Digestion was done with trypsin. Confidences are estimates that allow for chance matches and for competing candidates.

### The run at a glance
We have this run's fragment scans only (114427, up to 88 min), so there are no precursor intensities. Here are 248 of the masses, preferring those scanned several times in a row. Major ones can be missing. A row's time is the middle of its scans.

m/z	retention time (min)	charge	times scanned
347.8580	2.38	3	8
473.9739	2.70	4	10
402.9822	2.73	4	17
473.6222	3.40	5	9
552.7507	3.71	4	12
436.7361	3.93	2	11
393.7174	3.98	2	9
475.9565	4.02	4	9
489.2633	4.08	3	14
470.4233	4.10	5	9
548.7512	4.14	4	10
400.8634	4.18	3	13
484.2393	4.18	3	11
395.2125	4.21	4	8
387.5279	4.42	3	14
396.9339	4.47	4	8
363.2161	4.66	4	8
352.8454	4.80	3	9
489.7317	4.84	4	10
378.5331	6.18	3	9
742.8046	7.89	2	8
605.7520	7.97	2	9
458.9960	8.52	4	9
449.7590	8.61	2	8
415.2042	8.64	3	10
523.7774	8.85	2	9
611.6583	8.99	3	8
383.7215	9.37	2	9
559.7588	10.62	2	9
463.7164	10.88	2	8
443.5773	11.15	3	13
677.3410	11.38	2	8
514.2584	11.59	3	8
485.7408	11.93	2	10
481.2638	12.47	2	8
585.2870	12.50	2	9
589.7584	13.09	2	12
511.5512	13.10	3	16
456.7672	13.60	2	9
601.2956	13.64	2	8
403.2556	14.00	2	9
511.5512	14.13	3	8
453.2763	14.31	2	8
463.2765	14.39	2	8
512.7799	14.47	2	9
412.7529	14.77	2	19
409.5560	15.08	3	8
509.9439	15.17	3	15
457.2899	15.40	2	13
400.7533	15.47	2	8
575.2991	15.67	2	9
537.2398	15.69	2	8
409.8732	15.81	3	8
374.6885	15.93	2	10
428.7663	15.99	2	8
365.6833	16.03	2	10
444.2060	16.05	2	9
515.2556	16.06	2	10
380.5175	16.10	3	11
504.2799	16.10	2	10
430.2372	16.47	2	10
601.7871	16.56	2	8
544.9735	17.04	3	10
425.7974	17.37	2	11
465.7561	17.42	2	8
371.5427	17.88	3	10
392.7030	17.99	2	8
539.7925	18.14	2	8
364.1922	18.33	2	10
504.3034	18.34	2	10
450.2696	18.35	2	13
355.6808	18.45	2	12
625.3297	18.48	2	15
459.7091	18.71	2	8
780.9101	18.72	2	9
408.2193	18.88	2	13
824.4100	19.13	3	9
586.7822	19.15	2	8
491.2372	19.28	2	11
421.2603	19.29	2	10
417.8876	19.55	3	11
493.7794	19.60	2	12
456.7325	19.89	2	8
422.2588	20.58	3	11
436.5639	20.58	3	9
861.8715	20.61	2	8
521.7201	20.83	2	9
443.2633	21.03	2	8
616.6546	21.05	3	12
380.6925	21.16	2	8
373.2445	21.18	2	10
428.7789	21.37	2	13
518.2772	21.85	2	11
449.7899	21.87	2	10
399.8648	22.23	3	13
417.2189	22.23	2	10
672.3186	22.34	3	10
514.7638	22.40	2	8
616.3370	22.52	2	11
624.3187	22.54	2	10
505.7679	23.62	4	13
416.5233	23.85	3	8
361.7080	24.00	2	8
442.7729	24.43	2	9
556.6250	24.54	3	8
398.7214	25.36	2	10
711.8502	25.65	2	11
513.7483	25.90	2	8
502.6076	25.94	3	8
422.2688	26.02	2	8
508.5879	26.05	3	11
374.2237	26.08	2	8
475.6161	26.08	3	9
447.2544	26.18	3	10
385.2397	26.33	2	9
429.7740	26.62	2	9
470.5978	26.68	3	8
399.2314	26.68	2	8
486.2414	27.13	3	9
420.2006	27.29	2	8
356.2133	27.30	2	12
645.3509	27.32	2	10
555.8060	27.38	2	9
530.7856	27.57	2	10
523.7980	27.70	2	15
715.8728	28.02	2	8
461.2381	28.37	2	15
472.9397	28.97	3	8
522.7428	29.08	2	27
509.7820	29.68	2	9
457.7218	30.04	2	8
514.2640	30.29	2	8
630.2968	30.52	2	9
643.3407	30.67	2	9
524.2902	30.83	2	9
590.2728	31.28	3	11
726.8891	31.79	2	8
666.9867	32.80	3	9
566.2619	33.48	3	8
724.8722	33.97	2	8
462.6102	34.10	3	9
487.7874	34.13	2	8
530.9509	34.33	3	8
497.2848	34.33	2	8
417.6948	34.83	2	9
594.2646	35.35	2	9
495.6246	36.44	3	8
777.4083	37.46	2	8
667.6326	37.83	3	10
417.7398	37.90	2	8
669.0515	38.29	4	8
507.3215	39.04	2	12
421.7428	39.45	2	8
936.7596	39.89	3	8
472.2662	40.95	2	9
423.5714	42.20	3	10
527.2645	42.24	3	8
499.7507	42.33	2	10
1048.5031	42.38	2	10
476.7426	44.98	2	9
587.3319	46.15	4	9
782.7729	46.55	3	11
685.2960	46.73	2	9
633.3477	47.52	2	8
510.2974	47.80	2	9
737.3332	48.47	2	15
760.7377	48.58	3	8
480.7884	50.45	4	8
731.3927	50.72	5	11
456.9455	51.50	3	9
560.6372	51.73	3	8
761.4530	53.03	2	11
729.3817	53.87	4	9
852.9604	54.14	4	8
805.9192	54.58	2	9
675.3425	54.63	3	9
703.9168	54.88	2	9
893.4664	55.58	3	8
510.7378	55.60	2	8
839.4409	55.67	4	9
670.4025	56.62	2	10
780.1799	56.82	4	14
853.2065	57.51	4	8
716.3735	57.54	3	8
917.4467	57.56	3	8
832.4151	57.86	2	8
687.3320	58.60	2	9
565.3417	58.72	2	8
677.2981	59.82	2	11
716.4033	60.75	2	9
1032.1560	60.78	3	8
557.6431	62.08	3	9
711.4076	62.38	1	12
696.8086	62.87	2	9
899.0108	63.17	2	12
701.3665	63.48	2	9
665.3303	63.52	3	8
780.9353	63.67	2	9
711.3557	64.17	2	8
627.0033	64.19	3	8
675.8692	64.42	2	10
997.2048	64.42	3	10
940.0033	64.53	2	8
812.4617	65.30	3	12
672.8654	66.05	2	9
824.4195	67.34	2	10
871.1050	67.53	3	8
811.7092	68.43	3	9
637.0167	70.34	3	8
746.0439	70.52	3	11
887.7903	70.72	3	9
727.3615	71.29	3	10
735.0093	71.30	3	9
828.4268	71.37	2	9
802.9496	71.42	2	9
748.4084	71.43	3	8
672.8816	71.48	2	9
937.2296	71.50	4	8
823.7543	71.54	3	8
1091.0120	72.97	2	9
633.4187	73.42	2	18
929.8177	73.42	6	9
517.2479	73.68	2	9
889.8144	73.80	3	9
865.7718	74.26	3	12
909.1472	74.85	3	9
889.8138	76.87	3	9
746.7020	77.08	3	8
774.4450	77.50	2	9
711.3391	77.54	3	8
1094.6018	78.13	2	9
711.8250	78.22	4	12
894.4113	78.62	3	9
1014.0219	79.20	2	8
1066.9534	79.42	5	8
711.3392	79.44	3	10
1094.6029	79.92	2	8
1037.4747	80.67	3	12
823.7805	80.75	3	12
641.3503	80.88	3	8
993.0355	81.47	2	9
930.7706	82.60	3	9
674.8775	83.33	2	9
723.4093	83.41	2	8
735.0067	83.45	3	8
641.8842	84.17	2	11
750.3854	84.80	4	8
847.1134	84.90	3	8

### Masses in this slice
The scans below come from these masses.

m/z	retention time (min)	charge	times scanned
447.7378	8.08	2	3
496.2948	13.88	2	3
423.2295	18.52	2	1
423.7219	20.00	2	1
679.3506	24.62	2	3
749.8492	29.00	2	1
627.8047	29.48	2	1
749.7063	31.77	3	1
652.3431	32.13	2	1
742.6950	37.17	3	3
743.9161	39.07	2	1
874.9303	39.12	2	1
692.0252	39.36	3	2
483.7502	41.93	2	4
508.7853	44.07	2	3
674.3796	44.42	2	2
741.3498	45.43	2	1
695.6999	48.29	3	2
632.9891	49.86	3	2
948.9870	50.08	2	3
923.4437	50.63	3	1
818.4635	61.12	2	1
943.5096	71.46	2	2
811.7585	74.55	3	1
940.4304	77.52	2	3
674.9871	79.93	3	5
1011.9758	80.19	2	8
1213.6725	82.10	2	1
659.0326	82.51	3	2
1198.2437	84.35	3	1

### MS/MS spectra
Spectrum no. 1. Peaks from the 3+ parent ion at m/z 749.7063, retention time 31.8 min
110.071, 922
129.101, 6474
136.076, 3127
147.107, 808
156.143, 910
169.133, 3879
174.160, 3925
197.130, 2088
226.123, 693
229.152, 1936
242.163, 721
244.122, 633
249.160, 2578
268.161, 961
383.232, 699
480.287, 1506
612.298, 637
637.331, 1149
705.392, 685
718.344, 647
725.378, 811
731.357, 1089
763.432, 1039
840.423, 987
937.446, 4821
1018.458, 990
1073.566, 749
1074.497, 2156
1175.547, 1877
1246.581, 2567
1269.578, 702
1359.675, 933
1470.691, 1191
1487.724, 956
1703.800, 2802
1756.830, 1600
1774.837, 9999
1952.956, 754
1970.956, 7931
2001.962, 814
Interpretation: LYPVASEQLATHGQDFESVR
Estimated probability: 0.99
Labelled peaks: 110.071 is immonium H | 136.076 is immonium Y | 169.133 is internal-PV-CO | 197.130 is internal-PV | 249.160 is a2+ | 612.298 is internal-PVASEQ | 637.331 is y5+ | 937.446 is y8+ | 1074.497 is y9+ | 1175.547 is y10+ | 1246.581 is y11+ | 1359.675 is y12+ | 1470.691 is y13-NH3+ | 1487.724 is y13+ | 1703.800 is y15+ | 1756.830 is y16-H2O+ | 1774.837 is y16+ | 1952.956 is y18-H2O+ | 1970.956 is y18+

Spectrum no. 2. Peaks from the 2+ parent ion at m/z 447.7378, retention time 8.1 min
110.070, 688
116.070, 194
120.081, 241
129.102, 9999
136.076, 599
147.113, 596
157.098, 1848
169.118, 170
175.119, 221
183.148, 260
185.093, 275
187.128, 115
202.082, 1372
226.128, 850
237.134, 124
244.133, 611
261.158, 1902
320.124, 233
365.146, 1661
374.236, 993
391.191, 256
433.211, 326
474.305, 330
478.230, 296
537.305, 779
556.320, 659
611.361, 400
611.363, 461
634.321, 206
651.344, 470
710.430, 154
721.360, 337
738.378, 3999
Interpretation: GVSNYLNK
Estimated probability: 0.99
Labelled peaks: 129.102 is a2+ | 136.076 is immonium Y | 147.113 is y1+ | 157.098 is b2+ | 202.082 is internal-SN | 244.133 is b3+ | 261.158 is y2+ | 365.146 is internal-SNY | 374.236 is y3+ | 478.230 is internal-SNYL | 537.305 is y4+ | 634.321 is b6+ | 651.344 is y5+ | 721.360 is y6-NH3+ | 738.378 is y6+

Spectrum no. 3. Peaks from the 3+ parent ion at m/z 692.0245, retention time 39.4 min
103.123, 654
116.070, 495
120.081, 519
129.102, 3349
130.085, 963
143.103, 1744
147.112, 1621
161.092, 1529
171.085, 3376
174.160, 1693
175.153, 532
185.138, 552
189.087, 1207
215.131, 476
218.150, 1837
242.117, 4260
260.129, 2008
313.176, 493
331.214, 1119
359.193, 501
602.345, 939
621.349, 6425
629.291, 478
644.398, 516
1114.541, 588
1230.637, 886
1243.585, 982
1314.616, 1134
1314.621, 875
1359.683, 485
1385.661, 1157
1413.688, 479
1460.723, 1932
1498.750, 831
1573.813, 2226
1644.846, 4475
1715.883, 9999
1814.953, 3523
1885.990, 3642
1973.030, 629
Interpretation: TSAVAALTEVREEDEAALAK
Estimated probability: 0.99
Labelled peaks: 129.102 is y1-H2O+ | 130.085 is y1-NH3+ | 147.112 is y1+ | 161.092 is a2+ | 189.087 is b2+ | 218.150 is y2+ | 242.117 is b3-H2O+ | 359.193 is b4+ | 1114.541 is y10-NH3+ | 1230.637 is y11+ | 1359.683 is y12+ | 1460.723 is y13+ | 1573.813 is y14+ | 1644.846 is y15+ | 1715.883 is y16+ | 1814.953 is y17+ | 1885.990 is y18+ | 1973.030 is y19+

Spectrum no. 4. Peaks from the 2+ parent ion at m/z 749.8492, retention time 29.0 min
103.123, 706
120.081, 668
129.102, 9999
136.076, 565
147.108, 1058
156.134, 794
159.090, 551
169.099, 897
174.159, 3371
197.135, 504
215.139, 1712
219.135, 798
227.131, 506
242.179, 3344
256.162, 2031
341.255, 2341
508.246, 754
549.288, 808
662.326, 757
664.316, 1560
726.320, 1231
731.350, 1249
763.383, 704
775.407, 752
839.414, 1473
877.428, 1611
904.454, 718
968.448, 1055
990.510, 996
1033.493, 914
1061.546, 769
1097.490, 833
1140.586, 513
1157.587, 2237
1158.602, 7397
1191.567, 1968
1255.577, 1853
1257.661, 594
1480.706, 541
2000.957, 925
Interpretation: IEGTEELM[Oxidation]AGFER at M+1
Estimated probability: 0.95
Labelled peaks: 120.081 is immonium F | 215.139 is a2+ | 508.246 is y4+ | 662.326 is y6-CH4SO+ | 726.320 is y6+ | 775.407 is y7-CH4SO+ | 839.414 is y7+ | 904.454 is y8-CH4SO+ | 968.448 is y8+ | 1033.493 is y9-CH4SO+ | 1097.490 is y9+ | 1191.567 is y11-CH4SO+ | 1255.577 is y11+

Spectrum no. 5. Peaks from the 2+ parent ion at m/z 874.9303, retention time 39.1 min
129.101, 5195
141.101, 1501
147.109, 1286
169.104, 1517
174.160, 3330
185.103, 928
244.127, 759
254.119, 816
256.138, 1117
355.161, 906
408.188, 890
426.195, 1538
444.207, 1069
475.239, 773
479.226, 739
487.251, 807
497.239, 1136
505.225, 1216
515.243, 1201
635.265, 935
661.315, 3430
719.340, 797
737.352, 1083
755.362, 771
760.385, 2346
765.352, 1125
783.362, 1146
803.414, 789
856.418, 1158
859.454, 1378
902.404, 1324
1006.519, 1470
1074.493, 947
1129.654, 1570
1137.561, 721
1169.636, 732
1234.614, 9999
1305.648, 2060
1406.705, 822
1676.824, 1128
Interpretation: APSSTAPMFVVGVNEDK
Estimated probability: 0.99
Labelled peaks: 129.101 is y1-H2O+ | 141.101 is a2+ | 244.127 is y2-H2O+ | 426.195 is b5-H2O+ | 444.207 is b5+ | 475.239 is internal-PMFV | 487.251 is a6+ | 497.239 is b6-H2O+ | 505.225 is y4+ | 515.243 is b6+ | 661.315 is y6+ | 760.385 is y7+ | 859.454 is y8+ | 1006.519 is y9+ | 1137.561 is y10+ | 1234.614 is y11+ | 1305.648 is y12+ | 1406.705 is y13+

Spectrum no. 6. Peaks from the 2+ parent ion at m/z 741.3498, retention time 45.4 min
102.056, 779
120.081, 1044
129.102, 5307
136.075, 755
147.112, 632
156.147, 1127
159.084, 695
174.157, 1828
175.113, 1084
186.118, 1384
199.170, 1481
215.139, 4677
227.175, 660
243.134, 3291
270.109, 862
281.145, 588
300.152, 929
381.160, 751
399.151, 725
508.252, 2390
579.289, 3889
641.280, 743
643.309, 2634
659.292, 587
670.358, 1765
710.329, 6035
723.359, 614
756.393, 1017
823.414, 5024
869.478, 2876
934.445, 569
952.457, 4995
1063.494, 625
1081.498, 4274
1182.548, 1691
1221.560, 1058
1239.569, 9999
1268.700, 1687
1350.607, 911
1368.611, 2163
Interpretation: IEGTEELMAGFER
Estimated probability: 0.99
Labelled peaks: 102.056 is immonium E | 120.081 is immonium F | 215.139 is a2+ | 243.134 is b2+ | 300.152 is b3+ | 508.252 is y4+ | 579.289 is y5+ | 641.280 is b6-H2O+ | 659.292 is b6+ | 710.329 is y6+ | 823.414 is y7+ | 934.445 is y8-H2O+ | 952.457 is y8+ | 1063.494 is y9-H2O+ | 1081.498 is y9+ | 1182.548 is y10+ | 1221.560 is y11-H2O+ | 1239.569 is y11+ | 1350.607 is y12-H2O+ | 1368.611 is y12+

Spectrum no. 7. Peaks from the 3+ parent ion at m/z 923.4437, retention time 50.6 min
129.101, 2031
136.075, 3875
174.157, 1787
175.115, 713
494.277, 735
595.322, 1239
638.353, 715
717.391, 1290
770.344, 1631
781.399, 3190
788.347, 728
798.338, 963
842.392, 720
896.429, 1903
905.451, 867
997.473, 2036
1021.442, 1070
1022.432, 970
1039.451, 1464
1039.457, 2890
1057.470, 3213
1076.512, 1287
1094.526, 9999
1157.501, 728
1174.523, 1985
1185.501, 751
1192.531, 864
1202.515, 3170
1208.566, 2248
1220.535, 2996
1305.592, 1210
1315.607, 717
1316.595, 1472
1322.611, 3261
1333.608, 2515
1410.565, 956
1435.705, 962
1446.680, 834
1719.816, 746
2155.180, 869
Interpretation: QLYGHNENTYLINNPTDWTATFR
Estimated probability: 0.99
Labelled peaks: 136.075 is immonium Y | 494.277 is y4+ | 595.322 is y5+ | 781.399 is y6+ | 842.392 is b7+ | 896.429 is y7+ | 997.473 is y8+ | 1039.457 is b9-H2O+ | 1057.470 is b9+ | 1076.512 is y9-H2O+ | 1094.526 is y9+ | 1192.531 is a10+ | 1202.515 is b10-H2O+ | 1208.566 is y10+ | 1220.535 is b10+ | 1305.592 is y11-NH3+ | 1315.607 is b11-H2O+ | 1316.595 is b11-NH3+ | 1322.611 is y11+ | 1333.608 is b11+ | 1435.705 is y12+ | 1446.680 is b12+

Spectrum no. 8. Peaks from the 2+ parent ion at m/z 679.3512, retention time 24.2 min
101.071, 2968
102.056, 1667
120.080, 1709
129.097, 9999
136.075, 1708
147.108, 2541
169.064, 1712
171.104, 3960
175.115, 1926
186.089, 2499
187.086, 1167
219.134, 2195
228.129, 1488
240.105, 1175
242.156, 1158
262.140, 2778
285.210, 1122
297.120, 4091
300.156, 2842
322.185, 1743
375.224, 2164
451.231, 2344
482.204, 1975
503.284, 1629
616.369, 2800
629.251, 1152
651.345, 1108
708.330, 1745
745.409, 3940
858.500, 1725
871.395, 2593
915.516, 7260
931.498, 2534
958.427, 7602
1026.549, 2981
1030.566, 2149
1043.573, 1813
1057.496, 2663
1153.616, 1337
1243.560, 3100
Interpretation: EGQQGLELQIDK
Estimated probability: 0.99
Labelled peaks: 101.071 is immonium Q | 102.056 is a1+ | 169.064 is b2-H2O+ | 262.140 is y2+ | 297.120 is b3-H2O+ | 375.224 is y3+ | 482.204 is b5-H2O+ | 503.284 is y4+ | 616.369 is y5+ | 745.409 is y6+ | 858.500 is y7+ | 915.516 is y8+ | 1026.549 is y9-NH3+ | 1043.573 is y9+ | 1153.616 is y10-H2O+
Likely co-fragmented peptide: IGEVSYEEFQR, 2+, precursor 678.83. Ions: 300.156 is b3+ | 708.330 is y5+ | 871.395 is y6+ | 958.427 is y7+ | 1057.496 is y8+ | 1243.560 is y10+

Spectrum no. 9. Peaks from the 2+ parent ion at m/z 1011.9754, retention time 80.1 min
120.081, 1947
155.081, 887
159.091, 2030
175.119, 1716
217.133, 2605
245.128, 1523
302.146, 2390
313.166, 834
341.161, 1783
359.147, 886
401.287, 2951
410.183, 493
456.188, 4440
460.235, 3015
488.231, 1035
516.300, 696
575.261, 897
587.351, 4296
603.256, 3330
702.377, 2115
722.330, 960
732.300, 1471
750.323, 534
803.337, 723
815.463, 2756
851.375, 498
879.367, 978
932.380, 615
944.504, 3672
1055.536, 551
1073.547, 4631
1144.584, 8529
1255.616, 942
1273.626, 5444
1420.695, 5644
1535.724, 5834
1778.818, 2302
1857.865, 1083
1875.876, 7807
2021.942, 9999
Interpretation: FPGWDFEAEELDADLLR
Estimated probability: 0.99
Labelled peaks: 120.081 is immonium F | 155.081 is internal-PG | 159.091 is immonium W | 175.119 is y1+ | 217.133 is a2+ | 245.128 is b2+ | 302.146 is b3+ | 341.161 is internal-PGW | 401.287 is y3+ | 456.188 is internal-PGWD | 460.235 is a4+ | 488.231 is b4+ | 575.261 is a5+ | 587.351 is y5+ | 603.256 is b5+ | 702.377 is y6+ | 722.330 is a6+ | 732.300 is internal-PGWDFE | 750.323 is b6+ | 815.463 is y7+ | 851.375 is a7+ | 879.367 is b7+ | 944.504 is y8+ | 1055.536 is y9-H2O+ | 1073.547 is y9+ | 1144.584 is y10+ | 1255.616 is y11-H2O+ | 1273.626 is y11+ | 1420.695 is y12+ | 1535.724 is y13+ | 1778.818 is y15+ | 1857.865 is y16-H2O+ | 1875.876 is y16+

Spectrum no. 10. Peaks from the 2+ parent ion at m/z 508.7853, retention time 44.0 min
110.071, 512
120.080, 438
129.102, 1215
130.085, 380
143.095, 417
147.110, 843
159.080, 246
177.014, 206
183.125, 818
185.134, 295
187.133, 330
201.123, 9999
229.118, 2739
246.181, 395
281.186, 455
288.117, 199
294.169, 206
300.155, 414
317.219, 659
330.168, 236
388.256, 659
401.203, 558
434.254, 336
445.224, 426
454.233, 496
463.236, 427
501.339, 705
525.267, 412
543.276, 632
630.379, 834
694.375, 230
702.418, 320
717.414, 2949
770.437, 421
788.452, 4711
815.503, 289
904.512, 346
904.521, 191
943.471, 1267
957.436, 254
Interpretation: DLASELAAVK
Estimated probability: 0.99
Labelled peaks: 129.102 is y1-H2O+ | 130.085 is y1-NH3+ | 201.123 is a2+ | 229.118 is b2+ | 246.181 is y2+ | 288.117 is internal-ASE | 300.155 is b3+ | 317.219 is y3+ | 330.168 is internal-SEL | 388.256 is y4+ | 401.203 is internal-LASE | 501.339 is y5+ | 630.379 is y6+ | 717.414 is y7+ | 770.437 is y8-H2O+ | 788.452 is y8+

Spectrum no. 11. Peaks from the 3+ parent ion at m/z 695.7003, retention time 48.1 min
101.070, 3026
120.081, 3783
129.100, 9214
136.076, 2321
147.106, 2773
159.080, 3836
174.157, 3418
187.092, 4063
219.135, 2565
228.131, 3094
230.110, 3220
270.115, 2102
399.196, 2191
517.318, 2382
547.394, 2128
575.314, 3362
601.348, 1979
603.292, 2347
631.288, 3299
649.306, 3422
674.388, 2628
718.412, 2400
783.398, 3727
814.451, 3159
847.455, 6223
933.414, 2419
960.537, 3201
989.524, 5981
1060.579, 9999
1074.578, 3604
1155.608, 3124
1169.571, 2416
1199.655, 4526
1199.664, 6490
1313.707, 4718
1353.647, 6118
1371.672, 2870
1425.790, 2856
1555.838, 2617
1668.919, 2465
Interpretation: DATQIEINPLSEVVGQDKK at M+1
Estimated probability: 0.90
Labelled peaks: 101.070 is immonium Q | 575.314 is y5+ | 674.388 is y6+ | 989.524 is y9+ | 1199.664 is y11+ | 1313.707 is y12+ | 1555.838 is y14+ | 1668.919 is y15+

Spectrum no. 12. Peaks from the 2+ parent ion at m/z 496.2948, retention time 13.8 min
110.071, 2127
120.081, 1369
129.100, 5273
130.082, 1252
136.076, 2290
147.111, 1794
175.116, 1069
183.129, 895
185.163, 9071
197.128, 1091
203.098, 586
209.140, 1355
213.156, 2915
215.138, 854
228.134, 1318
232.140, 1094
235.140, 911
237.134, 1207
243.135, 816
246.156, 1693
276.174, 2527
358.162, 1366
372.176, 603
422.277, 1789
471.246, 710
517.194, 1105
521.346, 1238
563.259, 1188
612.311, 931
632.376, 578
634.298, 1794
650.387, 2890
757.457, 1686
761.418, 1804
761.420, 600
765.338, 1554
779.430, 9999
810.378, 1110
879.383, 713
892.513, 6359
Interpretation: VLEEVFKK
Estimated probability: 0.99
Labelled peaks: 120.081 is immonium F | 147.111 is y1+ | 185.163 is a2+ | 213.156 is b2+ | 215.138 is internal-LE-CO | 243.135 is internal-LE | 358.162 is internal-EEV | 372.176 is internal-LEE | 422.277 is y3+ | 471.246 is b4+ | 521.346 is y4+ | 632.376 is y5-H2O+ | 650.387 is y5+ | 761.420 is y6-H2O+ | 779.430 is y6+ | 892.513 is y7+

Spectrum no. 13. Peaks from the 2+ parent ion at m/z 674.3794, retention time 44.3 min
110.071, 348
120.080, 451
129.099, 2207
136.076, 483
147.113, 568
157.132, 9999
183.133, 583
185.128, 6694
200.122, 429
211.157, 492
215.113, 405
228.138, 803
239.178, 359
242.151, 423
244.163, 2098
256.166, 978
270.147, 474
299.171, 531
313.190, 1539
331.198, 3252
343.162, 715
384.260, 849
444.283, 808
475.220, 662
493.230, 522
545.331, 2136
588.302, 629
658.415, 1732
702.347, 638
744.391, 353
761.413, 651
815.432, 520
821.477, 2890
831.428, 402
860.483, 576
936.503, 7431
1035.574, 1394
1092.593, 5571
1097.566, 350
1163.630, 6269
Interpretation: ALAGVDYLTISPK
Estimated probability: 0.99
Labelled peaks: 136.076 is immonium Y | 147.113 is y1+ | 157.132 is a2+ | 185.128 is b2+ | 242.151 is internal-LAG | 244.163 is y2+ | 256.166 is b3+ | 313.190 is b4+ | 331.198 is y3+ | 343.162 is internal-AGVD | 444.283 is y4+ | 493.230 is internal-DYLT | 545.331 is y5+ | 658.415 is y6+ | 821.477 is y7+ | 936.503 is y8+ | 1035.574 is y9+ | 1092.593 is y10+ | 1163.630 is y11+

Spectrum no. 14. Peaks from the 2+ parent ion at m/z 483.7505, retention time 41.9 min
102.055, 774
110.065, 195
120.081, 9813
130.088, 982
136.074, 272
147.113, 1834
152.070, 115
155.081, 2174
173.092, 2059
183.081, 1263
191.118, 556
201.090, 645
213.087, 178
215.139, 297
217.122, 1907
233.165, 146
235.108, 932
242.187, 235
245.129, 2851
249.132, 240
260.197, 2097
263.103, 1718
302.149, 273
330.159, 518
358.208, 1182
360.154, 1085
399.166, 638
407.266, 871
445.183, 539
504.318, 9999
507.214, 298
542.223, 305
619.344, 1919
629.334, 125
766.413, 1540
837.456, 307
Interpretation: EAFDPFIK
Estimated probability: 0.99
Labelled peaks: 102.055 is a1+ | 120.081 is immonium F | 130.088 is y1-NH3+ | 147.113 is y1+ | 173.092 is a2+ | 201.090 is b2+ | 213.087 is internal-DP | 235.108 is internal-FD-CO | 242.187 is y2-H2O+ | 245.129 is internal-PF | 260.197 is y2+ | 263.103 is internal-FD | 360.154 is internal-FDP | 407.266 is y3+ | 504.318 is y4+ | 542.223 is b5-H2O+ | 619.344 is y5+ | 766.413 is y6+ | 837.456 is y7+

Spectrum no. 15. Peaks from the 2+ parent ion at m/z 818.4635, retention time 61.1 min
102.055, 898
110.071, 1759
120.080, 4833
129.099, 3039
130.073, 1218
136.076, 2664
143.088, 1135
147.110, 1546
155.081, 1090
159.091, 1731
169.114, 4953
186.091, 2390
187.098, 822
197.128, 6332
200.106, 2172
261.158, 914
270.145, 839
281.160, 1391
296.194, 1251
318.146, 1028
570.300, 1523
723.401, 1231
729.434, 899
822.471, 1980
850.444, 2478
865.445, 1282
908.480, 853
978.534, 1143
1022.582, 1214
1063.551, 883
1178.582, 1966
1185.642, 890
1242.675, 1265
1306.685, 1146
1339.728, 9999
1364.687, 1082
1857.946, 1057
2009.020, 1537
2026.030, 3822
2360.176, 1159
Interpretation: VPVPGYSISFLITNK at M+1
Estimated probability: 0.99
Labelled peaks: 120.080 is immonium F | 136.076 is immonium Y | 147.110 is y1+ | 155.081 is internal-PG | 197.128 is b2+ | 261.158 is y2+ | 296.194 is b3+ | 318.146 is internal-PGY | 822.471 is y7+ | 1022.582 is y9+ | 1185.642 is y10+ | 1242.675 is y11+ | 1339.728 is y12+

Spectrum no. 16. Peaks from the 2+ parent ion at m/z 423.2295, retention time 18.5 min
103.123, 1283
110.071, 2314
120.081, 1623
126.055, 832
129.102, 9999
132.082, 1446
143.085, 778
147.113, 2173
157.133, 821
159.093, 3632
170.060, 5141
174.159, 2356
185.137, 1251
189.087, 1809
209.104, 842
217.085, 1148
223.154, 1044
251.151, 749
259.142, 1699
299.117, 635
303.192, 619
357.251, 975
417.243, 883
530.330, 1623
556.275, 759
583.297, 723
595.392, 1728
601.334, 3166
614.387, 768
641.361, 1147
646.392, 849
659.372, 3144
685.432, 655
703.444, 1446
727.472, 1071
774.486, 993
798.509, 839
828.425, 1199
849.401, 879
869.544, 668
Interpretation: WEINGVK
Estimated probability: 0.98
Labelled peaks: 129.102 is y1-H2O+ | 147.113 is y1+ | 159.093 is immonium W | 417.243 is y4+ | 530.330 is y5+ | 641.361 is y6-H2O+ | 659.372 is y6+

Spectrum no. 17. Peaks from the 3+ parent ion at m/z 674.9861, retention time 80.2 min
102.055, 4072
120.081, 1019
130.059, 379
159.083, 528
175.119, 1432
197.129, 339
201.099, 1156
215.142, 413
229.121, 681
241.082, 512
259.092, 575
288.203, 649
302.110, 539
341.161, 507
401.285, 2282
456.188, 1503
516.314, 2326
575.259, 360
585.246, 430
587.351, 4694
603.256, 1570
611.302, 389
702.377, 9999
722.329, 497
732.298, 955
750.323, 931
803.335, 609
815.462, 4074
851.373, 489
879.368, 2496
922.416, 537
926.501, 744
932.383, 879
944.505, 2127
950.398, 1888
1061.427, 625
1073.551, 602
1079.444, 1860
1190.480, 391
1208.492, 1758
The same neutral mass as scan 9, at another charge and at about the same time. Recurring here: scan 9's b7+, y1+, y3+, y5+, y6+, y7+, y8+ and y9+.
Interpretation: FPGWDFEAEELDADLLR
Estimated probability: 0.99
Labelled peaks: 102.055 is immonium E | 120.081 is immonium F | 175.119 is y1+ | 241.082 is internal-EE-H2O | 259.092 is internal-EE | 288.203 is y2+ | 341.161 is internal-PGW | 401.285 is y3+ | 456.188 is internal-PGWD | 516.314 is y4+ | 575.259 is a5+ | 585.246 is b5-H2O+ | 587.351 is y5+ | 603.256 is b5+ | 702.377 is y6+ | 722.329 is a6+ | 732.298 is internal-PGWDFE | 750.323 is b6+ | 815.462 is y7+ | 851.373 is a7+ | 879.368 is b7+ | 922.416 is a8+ | 926.501 is y8-H2O+ | 944.505 is y8+ | 950.398 is b8+ | 1061.427 is b9-H2O+ | 1073.551 is y9+ | 1079.444 is b9+ | 1190.480 is b10-H2O+ | 1208.492 is b10+

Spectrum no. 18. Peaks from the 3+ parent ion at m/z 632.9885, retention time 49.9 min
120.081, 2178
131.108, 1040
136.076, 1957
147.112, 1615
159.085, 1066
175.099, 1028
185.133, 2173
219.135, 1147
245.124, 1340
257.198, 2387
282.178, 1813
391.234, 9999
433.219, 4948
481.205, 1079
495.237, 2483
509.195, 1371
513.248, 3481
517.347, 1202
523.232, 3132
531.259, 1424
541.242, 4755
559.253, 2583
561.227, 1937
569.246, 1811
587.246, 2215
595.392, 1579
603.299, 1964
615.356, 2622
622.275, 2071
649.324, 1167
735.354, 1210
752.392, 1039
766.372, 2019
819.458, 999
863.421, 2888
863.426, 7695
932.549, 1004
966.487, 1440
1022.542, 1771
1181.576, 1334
Interpretation: ISEYEIVSLPYNADVGK
Estimated probability: 0.90
Labelled peaks: 136.076 is immonium Y | 147.112 is y1+ | 561.227 is internal-PYNAD | 622.275 is b5+ | 735.354 is b6+ | 766.372 is y7+ | 863.426 is y8+

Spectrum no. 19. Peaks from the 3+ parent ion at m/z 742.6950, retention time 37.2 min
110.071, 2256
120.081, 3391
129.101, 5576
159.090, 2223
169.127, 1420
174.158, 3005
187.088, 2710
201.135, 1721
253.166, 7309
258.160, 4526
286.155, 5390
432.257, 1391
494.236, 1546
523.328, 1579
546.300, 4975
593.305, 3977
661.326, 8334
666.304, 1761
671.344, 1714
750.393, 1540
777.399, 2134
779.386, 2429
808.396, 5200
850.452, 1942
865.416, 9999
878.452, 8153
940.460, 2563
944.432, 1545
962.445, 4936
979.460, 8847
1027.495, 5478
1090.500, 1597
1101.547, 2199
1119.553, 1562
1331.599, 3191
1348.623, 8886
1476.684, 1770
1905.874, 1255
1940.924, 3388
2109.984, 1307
Interpretation: VWVDLHGAPGSQNGFDNSGLR
Estimated probability: 0.99
Labelled peaks: 110.071 is immonium H | 120.081 is immonium F | 159.090 is immonium W | 258.160 is a2+ | 286.155 is b2+ | 432.257 is y4+ | 546.300 is y5+ | 661.326 is y6+ | 666.304 is y13-NH3++ | 750.393 is b6+ | 808.396 is y7+ | 850.452 is a8+ | 865.416 is y8+ | 878.452 is b8+ | 979.460 is y9+ | 1090.500 is y10-NH3+ | 1101.547 is b11-H2O+ | 1119.553 is b11+ | 1331.599 is y13-NH3+ | 1348.623 is y13+ | 1476.684 is y15+ | 1940.924 is y19+ | 2109.984 is y20-NH3+

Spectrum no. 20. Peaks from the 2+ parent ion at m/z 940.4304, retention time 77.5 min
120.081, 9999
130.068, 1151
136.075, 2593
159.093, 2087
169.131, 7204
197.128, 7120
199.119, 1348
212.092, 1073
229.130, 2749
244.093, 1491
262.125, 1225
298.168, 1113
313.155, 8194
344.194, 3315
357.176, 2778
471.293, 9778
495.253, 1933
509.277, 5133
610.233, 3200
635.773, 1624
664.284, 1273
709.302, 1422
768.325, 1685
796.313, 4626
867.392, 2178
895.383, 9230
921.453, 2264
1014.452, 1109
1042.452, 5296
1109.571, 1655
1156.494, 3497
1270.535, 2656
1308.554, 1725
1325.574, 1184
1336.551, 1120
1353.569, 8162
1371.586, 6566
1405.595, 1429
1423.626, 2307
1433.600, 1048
Interpretation: WGNHDWVFNNTPVFF
Estimated probability: 0.99
Labelled peaks: 120.081 is immonium F | 159.093 is immonium W | 197.128 is internal-PV | 313.155 is y2+ | 344.194 is internal-PVF | 509.277 is y4+ | 610.233 is b5+ | 635.773 is b10++ | 768.325 is a6+ | 796.313 is b6+ | 867.392 is a7+ | 895.383 is b7+ | 1014.452 is a8+ | 1042.452 is b8+ | 1156.494 is b9+ | 1270.535 is b10+ | 1353.569 is b11-H2O+ | 1371.586 is b11+

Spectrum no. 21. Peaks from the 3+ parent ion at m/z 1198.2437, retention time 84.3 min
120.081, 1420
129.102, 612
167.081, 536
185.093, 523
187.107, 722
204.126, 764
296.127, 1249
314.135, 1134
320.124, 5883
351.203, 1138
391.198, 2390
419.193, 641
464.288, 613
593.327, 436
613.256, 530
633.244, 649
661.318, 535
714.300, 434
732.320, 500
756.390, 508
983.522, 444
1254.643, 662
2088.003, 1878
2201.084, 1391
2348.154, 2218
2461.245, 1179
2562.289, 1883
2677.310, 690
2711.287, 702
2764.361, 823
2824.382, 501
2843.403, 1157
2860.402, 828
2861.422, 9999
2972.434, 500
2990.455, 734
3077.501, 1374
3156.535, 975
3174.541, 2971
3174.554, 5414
Interpretation: FGDVPSEPSDTLFLGNLSFEADRDNLYEIFGK
Estimated probability: 0.99
Labelled peaks: 120.081 is immonium F | 129.102 is y1-H2O+ | 167.081 is internal-PS-H2O | 185.093 is internal-PS | 187.107 is y2-NH3+ | 296.127 is internal-PSE-H2O | 314.135 is internal-PSE | 320.124 is b3+ | 351.203 is y3+ | 391.198 is a4+ | 419.193 is b4+ | 464.288 is y4+ | 593.327 is y5+ | 661.318 is internal-PSDTLF | 714.300 is b7-H2O+ | 732.320 is b7+ | 756.390 is y6+ | 983.522 is y8+ | 1254.643 is y10+ | 2088.003 is y18+ | 2201.084 is y19+ | 2348.154 is y20+ | 2461.245 is y21+ | 2562.289 is y22+ | 2677.310 is y23+ | 2764.361 is y24+ | 2843.403 is y25-H2O+ | 2861.422 is y25+ | 2972.434 is y26-H2O+ | 2990.455 is y26+ | 3077.501 is y27+ | 3156.535 is y28-H2O+ | 3174.541 is y28+

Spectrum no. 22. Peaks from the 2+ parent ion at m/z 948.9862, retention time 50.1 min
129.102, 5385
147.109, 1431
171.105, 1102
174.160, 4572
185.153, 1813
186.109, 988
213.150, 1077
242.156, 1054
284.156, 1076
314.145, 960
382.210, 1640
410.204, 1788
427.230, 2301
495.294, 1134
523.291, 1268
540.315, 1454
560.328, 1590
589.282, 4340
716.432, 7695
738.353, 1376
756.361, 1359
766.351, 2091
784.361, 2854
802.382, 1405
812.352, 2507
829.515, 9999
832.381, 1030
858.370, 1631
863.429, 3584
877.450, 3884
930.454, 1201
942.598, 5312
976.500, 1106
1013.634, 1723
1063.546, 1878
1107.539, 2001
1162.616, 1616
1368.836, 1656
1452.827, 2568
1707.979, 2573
Interpretation: ISEYEIVSLPYNADVGK
Estimated probability: 0.90
Labelled peaks: 129.102 is y1-H2O+ | 863.429 is y8+ | 976.500 is y9+ | 1063.546 is y10+ | 1162.616 is y11+

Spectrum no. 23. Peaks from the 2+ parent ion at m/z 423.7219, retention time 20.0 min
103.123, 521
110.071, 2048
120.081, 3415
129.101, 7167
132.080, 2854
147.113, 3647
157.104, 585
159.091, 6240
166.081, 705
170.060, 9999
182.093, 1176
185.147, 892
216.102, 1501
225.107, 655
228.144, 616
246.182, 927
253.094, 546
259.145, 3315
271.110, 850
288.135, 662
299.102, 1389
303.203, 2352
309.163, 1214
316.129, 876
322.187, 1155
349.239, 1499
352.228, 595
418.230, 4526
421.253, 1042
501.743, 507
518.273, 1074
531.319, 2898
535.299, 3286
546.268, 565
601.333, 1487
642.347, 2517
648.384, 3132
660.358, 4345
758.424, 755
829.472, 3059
Relative to scan 16, the neutral mass is about 0.98 Da heavier. The peaks in common include that scan's y1+. Shifted by that mass: scan 16's y4+ to 418.230, y5+ to 531.319, y6+ to 660.358.
Interpretation: WEIN[Deamidated]GVK
Estimated probability: 0.99
Labelled peaks: 129.101 is y1-H2O+ | 147.113 is y1+ | 159.091 is immonium W | 246.182 is y2+ | 288.135 is a2+ | 303.203 is y3+ | 316.129 is b2+ | 418.230 is y4+ | 531.319 is y5+ | 642.347 is y6-H2O+ | 660.358 is y6+

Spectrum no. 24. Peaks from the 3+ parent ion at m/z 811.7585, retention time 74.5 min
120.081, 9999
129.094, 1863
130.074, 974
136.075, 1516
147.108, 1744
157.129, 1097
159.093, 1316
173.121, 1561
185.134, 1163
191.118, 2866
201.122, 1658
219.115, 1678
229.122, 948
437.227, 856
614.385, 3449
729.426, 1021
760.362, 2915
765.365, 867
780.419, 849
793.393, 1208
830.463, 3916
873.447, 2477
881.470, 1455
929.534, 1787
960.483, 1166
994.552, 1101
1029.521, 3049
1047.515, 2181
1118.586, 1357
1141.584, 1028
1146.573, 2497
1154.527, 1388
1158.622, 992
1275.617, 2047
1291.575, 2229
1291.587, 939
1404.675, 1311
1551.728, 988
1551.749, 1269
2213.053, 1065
Interpretation: [Gln->pyro-Glu]-QRLESYISSVEQTVTDPVLSAK
Estimated probability: 0.99
Labelled peaks: 136.075 is immonium Y | 191.118 is b3++ | 201.122 is y2-NH3+ | 437.227 is b7++ | 614.385 is y6+ | 729.426 is y7+ | 760.362 is b6+ | 793.393 is b14-H2O++ | 830.463 is y8+ | 873.447 is b7+ | 929.534 is y9+ | 960.483 is b8+ | 1029.521 is b9-H2O+ | 1047.515 is b9+ | 1118.586 is a10+ | 1146.573 is b10+ | 1158.622 is y11+ | 1275.617 is b11+

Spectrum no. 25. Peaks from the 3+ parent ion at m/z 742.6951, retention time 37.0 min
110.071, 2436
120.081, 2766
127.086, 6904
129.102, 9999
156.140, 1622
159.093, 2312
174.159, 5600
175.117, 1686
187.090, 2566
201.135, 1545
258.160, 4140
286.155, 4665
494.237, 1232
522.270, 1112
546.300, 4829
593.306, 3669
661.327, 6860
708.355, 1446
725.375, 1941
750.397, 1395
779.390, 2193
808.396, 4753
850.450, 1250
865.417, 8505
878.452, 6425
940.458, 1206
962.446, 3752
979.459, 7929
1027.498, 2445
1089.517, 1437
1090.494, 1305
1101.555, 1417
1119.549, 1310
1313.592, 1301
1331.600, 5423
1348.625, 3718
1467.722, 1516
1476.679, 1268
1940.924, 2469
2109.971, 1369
The same precursor as scan 19 and at about the same time. Shared peaks include that scan's y5+, y6+, y7+, y8+, y9+, y13+, y15+ and y19+.
Interpretation: VWVDLHGAPGSQNGFDNSGLR
Estimated probability: 0.99
Labelled peaks: 110.071 is immonium H | 120.081 is immonium F | 159.093 is immonium W | 175.117 is y1+ | 258.160 is a2+ | 286.155 is b2+ | 546.300 is y5+ | 661.327 is y6+ | 750.397 is b6+ | 808.396 is y7+ | 865.417 is y8+ | 878.452 is b8+ | 979.459 is y9+ | 1089.517 is y10-H2O+ | 1090.494 is y10-NH3+ | 1101.555 is b11-H2O+ | 1119.549 is b11+ | 1331.600 is y13-NH3+ | 1348.625 is y13+ | 1476.679 is y15+ | 1940.924 is y19+ | 2109.971 is y20-NH3+

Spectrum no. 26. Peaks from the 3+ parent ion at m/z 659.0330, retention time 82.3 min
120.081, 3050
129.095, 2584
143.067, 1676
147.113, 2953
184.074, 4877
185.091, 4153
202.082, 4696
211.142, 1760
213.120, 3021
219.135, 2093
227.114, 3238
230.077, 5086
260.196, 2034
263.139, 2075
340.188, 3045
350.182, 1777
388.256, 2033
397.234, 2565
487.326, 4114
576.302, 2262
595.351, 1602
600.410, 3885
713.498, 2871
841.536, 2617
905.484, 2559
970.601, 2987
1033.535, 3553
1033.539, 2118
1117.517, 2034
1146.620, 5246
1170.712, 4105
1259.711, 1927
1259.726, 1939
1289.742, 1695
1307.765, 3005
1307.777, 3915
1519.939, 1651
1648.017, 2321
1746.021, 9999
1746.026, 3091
Interpretation: NDPELVHSIEQLLVQIK
Estimated probability: 0.99
Labelled peaks: 147.113 is y1+ | 202.082 is a2+ | 230.077 is b2+ | 260.196 is y2+ | 340.188 is internal-PEL | 388.256 is y3+ | 487.326 is y4+ | 600.410 is y5+ | 713.498 is y6+ | 841.536 is y7+ | 970.601 is y8+ | 1117.517 is b10-NH3+ | 1170.712 is y10+ | 1289.742 is y11-H2O+ | 1307.765 is y11+ | 1519.939 is y13+ | 1746.021 is y15+

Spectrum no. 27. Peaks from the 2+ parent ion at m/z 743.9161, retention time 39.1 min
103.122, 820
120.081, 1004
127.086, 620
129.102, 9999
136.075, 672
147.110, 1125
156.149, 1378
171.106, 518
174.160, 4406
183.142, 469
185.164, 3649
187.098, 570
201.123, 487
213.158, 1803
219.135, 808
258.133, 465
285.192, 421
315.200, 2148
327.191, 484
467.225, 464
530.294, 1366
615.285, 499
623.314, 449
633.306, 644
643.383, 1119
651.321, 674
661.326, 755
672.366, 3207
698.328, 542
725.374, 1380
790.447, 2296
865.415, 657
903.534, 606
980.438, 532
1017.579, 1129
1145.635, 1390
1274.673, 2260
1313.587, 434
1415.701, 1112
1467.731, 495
Interpretation: IVEGANLFISQPAK
Estimated probability: 0.99
Labelled peaks: 120.081 is immonium F | 129.102 is y1-H2O+ | 185.164 is a2+ | 201.123 is y2-NH3+ | 213.158 is b2+ | 315.200 is y3+ | 530.294 is y5+ | 643.383 is y6+ | 790.447 is y7+ | 903.534 is y8+ | 1017.579 is y9+ | 1145.635 is y11+ | 1274.673 is y12+

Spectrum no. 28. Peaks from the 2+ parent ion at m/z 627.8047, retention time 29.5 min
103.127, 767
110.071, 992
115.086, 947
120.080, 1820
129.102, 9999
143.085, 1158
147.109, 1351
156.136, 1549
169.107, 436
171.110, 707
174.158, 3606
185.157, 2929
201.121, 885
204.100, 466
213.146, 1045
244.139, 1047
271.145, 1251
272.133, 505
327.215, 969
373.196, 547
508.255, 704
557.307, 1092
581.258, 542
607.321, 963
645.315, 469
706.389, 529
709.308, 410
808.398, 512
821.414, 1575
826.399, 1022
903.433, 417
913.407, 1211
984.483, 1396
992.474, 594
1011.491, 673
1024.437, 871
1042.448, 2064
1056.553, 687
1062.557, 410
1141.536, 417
Interpretation: LVEGFQW[Dioxidation]TDK
Estimated probability: 0.40
Other candidates: anything else (confidence 0.60)
Labelled peaks: 120.080 is immonium F | 129.102 is y1-H2O+ | 581.258 is y4+ | 913.407 is y7+ | 1024.437 is y8-H2O+ | 1042.448 is y8+

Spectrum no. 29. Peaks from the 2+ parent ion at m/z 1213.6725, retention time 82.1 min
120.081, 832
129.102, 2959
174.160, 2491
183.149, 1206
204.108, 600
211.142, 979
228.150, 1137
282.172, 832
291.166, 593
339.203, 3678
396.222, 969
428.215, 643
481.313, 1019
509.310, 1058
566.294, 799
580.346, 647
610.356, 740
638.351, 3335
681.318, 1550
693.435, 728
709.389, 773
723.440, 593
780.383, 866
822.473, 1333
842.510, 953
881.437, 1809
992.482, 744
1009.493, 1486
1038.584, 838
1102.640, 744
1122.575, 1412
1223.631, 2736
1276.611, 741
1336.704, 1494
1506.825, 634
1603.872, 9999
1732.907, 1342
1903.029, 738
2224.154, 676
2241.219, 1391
Interpretation: LAPLQGLEPGLITLQTVDQFSGK at M+1
Estimated probability: 0.99
Labelled peaks: 120.081 is immonium F | 129.102 is y1-H2O+ | 183.149 is internal-PL-CO | 211.142 is internal-PL | 291.166 is y3+ | 339.203 is internal-PLQ | 396.222 is internal-PLQG | 428.215 is internal-QGLE | 509.310 is internal-PLQGL | 566.294 is y5+ | 580.346 is b6+ | 638.351 is internal-PLQGLE | 681.318 is y6+ | 693.435 is b7+ | 780.383 is y7+ | 822.473 is b8+ | 881.437 is y8+ | 992.482 is y9-NH3+ | 1009.493 is y9+ | 1122.575 is y10+ | 1223.631 is y11+ | 1336.704 is y12+ | 1506.825 is y14+ | 1603.872 is y15+ | 1732.907 is y16+ | 1903.029 is y18+ | 2224.154 is y21-NH3+ | 2241.219 is y21+

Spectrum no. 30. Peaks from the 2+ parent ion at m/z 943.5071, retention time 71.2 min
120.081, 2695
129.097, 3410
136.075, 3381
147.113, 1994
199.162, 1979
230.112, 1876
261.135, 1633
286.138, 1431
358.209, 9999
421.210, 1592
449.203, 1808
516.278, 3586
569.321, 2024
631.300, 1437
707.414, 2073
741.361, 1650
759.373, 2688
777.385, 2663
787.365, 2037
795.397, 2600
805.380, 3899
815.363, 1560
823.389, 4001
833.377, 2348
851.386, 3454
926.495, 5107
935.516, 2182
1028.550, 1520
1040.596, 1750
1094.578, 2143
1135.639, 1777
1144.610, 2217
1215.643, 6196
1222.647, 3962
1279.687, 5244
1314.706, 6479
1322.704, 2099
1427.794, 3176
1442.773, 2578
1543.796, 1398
Interpretation: IDITYGSSLDIFGGSLVK at M+1
Estimated probability: 0.90
Labelled peaks: 120.081 is immonium F | 136.075 is immonium Y | 147.113 is y1+ | 707.414 is y7+ | 935.516 is y9+ | 1135.639 is y11+ | 1222.647 is y12+ | 1279.687 is y13+ | 1442.773 is y14+ | 1543.796 is y15+

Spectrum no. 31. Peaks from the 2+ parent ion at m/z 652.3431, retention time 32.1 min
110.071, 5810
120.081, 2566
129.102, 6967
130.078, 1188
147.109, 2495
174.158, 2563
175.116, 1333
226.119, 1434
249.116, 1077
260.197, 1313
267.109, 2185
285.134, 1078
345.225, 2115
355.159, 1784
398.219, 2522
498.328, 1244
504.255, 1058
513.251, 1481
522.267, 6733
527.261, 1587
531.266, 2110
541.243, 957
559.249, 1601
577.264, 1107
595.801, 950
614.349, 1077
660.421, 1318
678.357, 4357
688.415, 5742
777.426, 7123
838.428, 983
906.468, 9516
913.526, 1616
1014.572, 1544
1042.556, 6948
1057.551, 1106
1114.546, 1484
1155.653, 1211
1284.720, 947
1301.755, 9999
Interpretation: LFHEVFADAVR
Estimated probability: 0.99
Labelled peaks: 110.071 is immonium H | 120.081 is immonium F | 175.116 is y1+ | 267.109 is internal-HE | 285.134 is internal-FH | 345.225 is y3+ | 398.219 is b3+ | 522.267 is y9++ | 527.261 is b4+ | 595.801 is y10++ | 678.357 is y6+ | 777.426 is y7+ | 906.468 is y8+

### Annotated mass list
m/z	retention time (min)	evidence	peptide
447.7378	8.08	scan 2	GVSNYLNK
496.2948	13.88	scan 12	VLEEVFKK
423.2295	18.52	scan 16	WEINGVK
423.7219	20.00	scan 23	WEIN[Deamidated]GVK
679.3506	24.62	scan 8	EGQQGLELQIDK
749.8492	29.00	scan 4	IEGTEELM[Oxidation]AGFER at M+1
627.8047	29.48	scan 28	LVEGFQW[Dioxidation]TDK (only a guess)
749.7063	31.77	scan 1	LYPVASEQLATHGQDFESVR
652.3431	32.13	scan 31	LFHEVFADAVR
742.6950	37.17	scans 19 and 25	VWVDLHGAPGSQNGFDNSGLR
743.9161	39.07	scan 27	IVEGANLFISQPAK
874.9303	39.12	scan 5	APSSTAPMFVVGVNEDK
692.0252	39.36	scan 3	TSAVAALTEVREEDEAALAK
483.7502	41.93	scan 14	EAFDPFIK
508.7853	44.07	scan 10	DLASELAAVK
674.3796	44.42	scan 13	ALAGVDYLTISPK
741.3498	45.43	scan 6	IEGTEELMAGFER
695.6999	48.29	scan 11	DATQIEINPLSEVVGQDKK at M+1
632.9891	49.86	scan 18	ISEYEIVSLPYNADVGK
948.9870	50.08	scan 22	ISEYEIVSLPYNADVGK
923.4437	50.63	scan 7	QLYGHNENTYLINNPTDWTATFR
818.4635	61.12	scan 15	VPVPGYSISFLITNK at M+1
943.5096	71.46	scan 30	IDITYGSSLDIFGGSLVK at M+1
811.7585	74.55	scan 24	[Gln->pyro-Glu]-QRLESYISSVEQTVTDPVLSAK
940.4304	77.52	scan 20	WGNHDWVFNNTPVFF
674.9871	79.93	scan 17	FPGWDFEAEELDADLLR
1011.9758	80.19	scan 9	FPGWDFEAEELDADLLR
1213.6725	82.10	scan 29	LAPLQGLEPGLITLQTVDQFSGK at M+1
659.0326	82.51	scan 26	NDPELVHSIEQLLVQIK
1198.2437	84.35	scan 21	FGDVPSEPSDTLFLGNLSFEADRDNLYEIFGK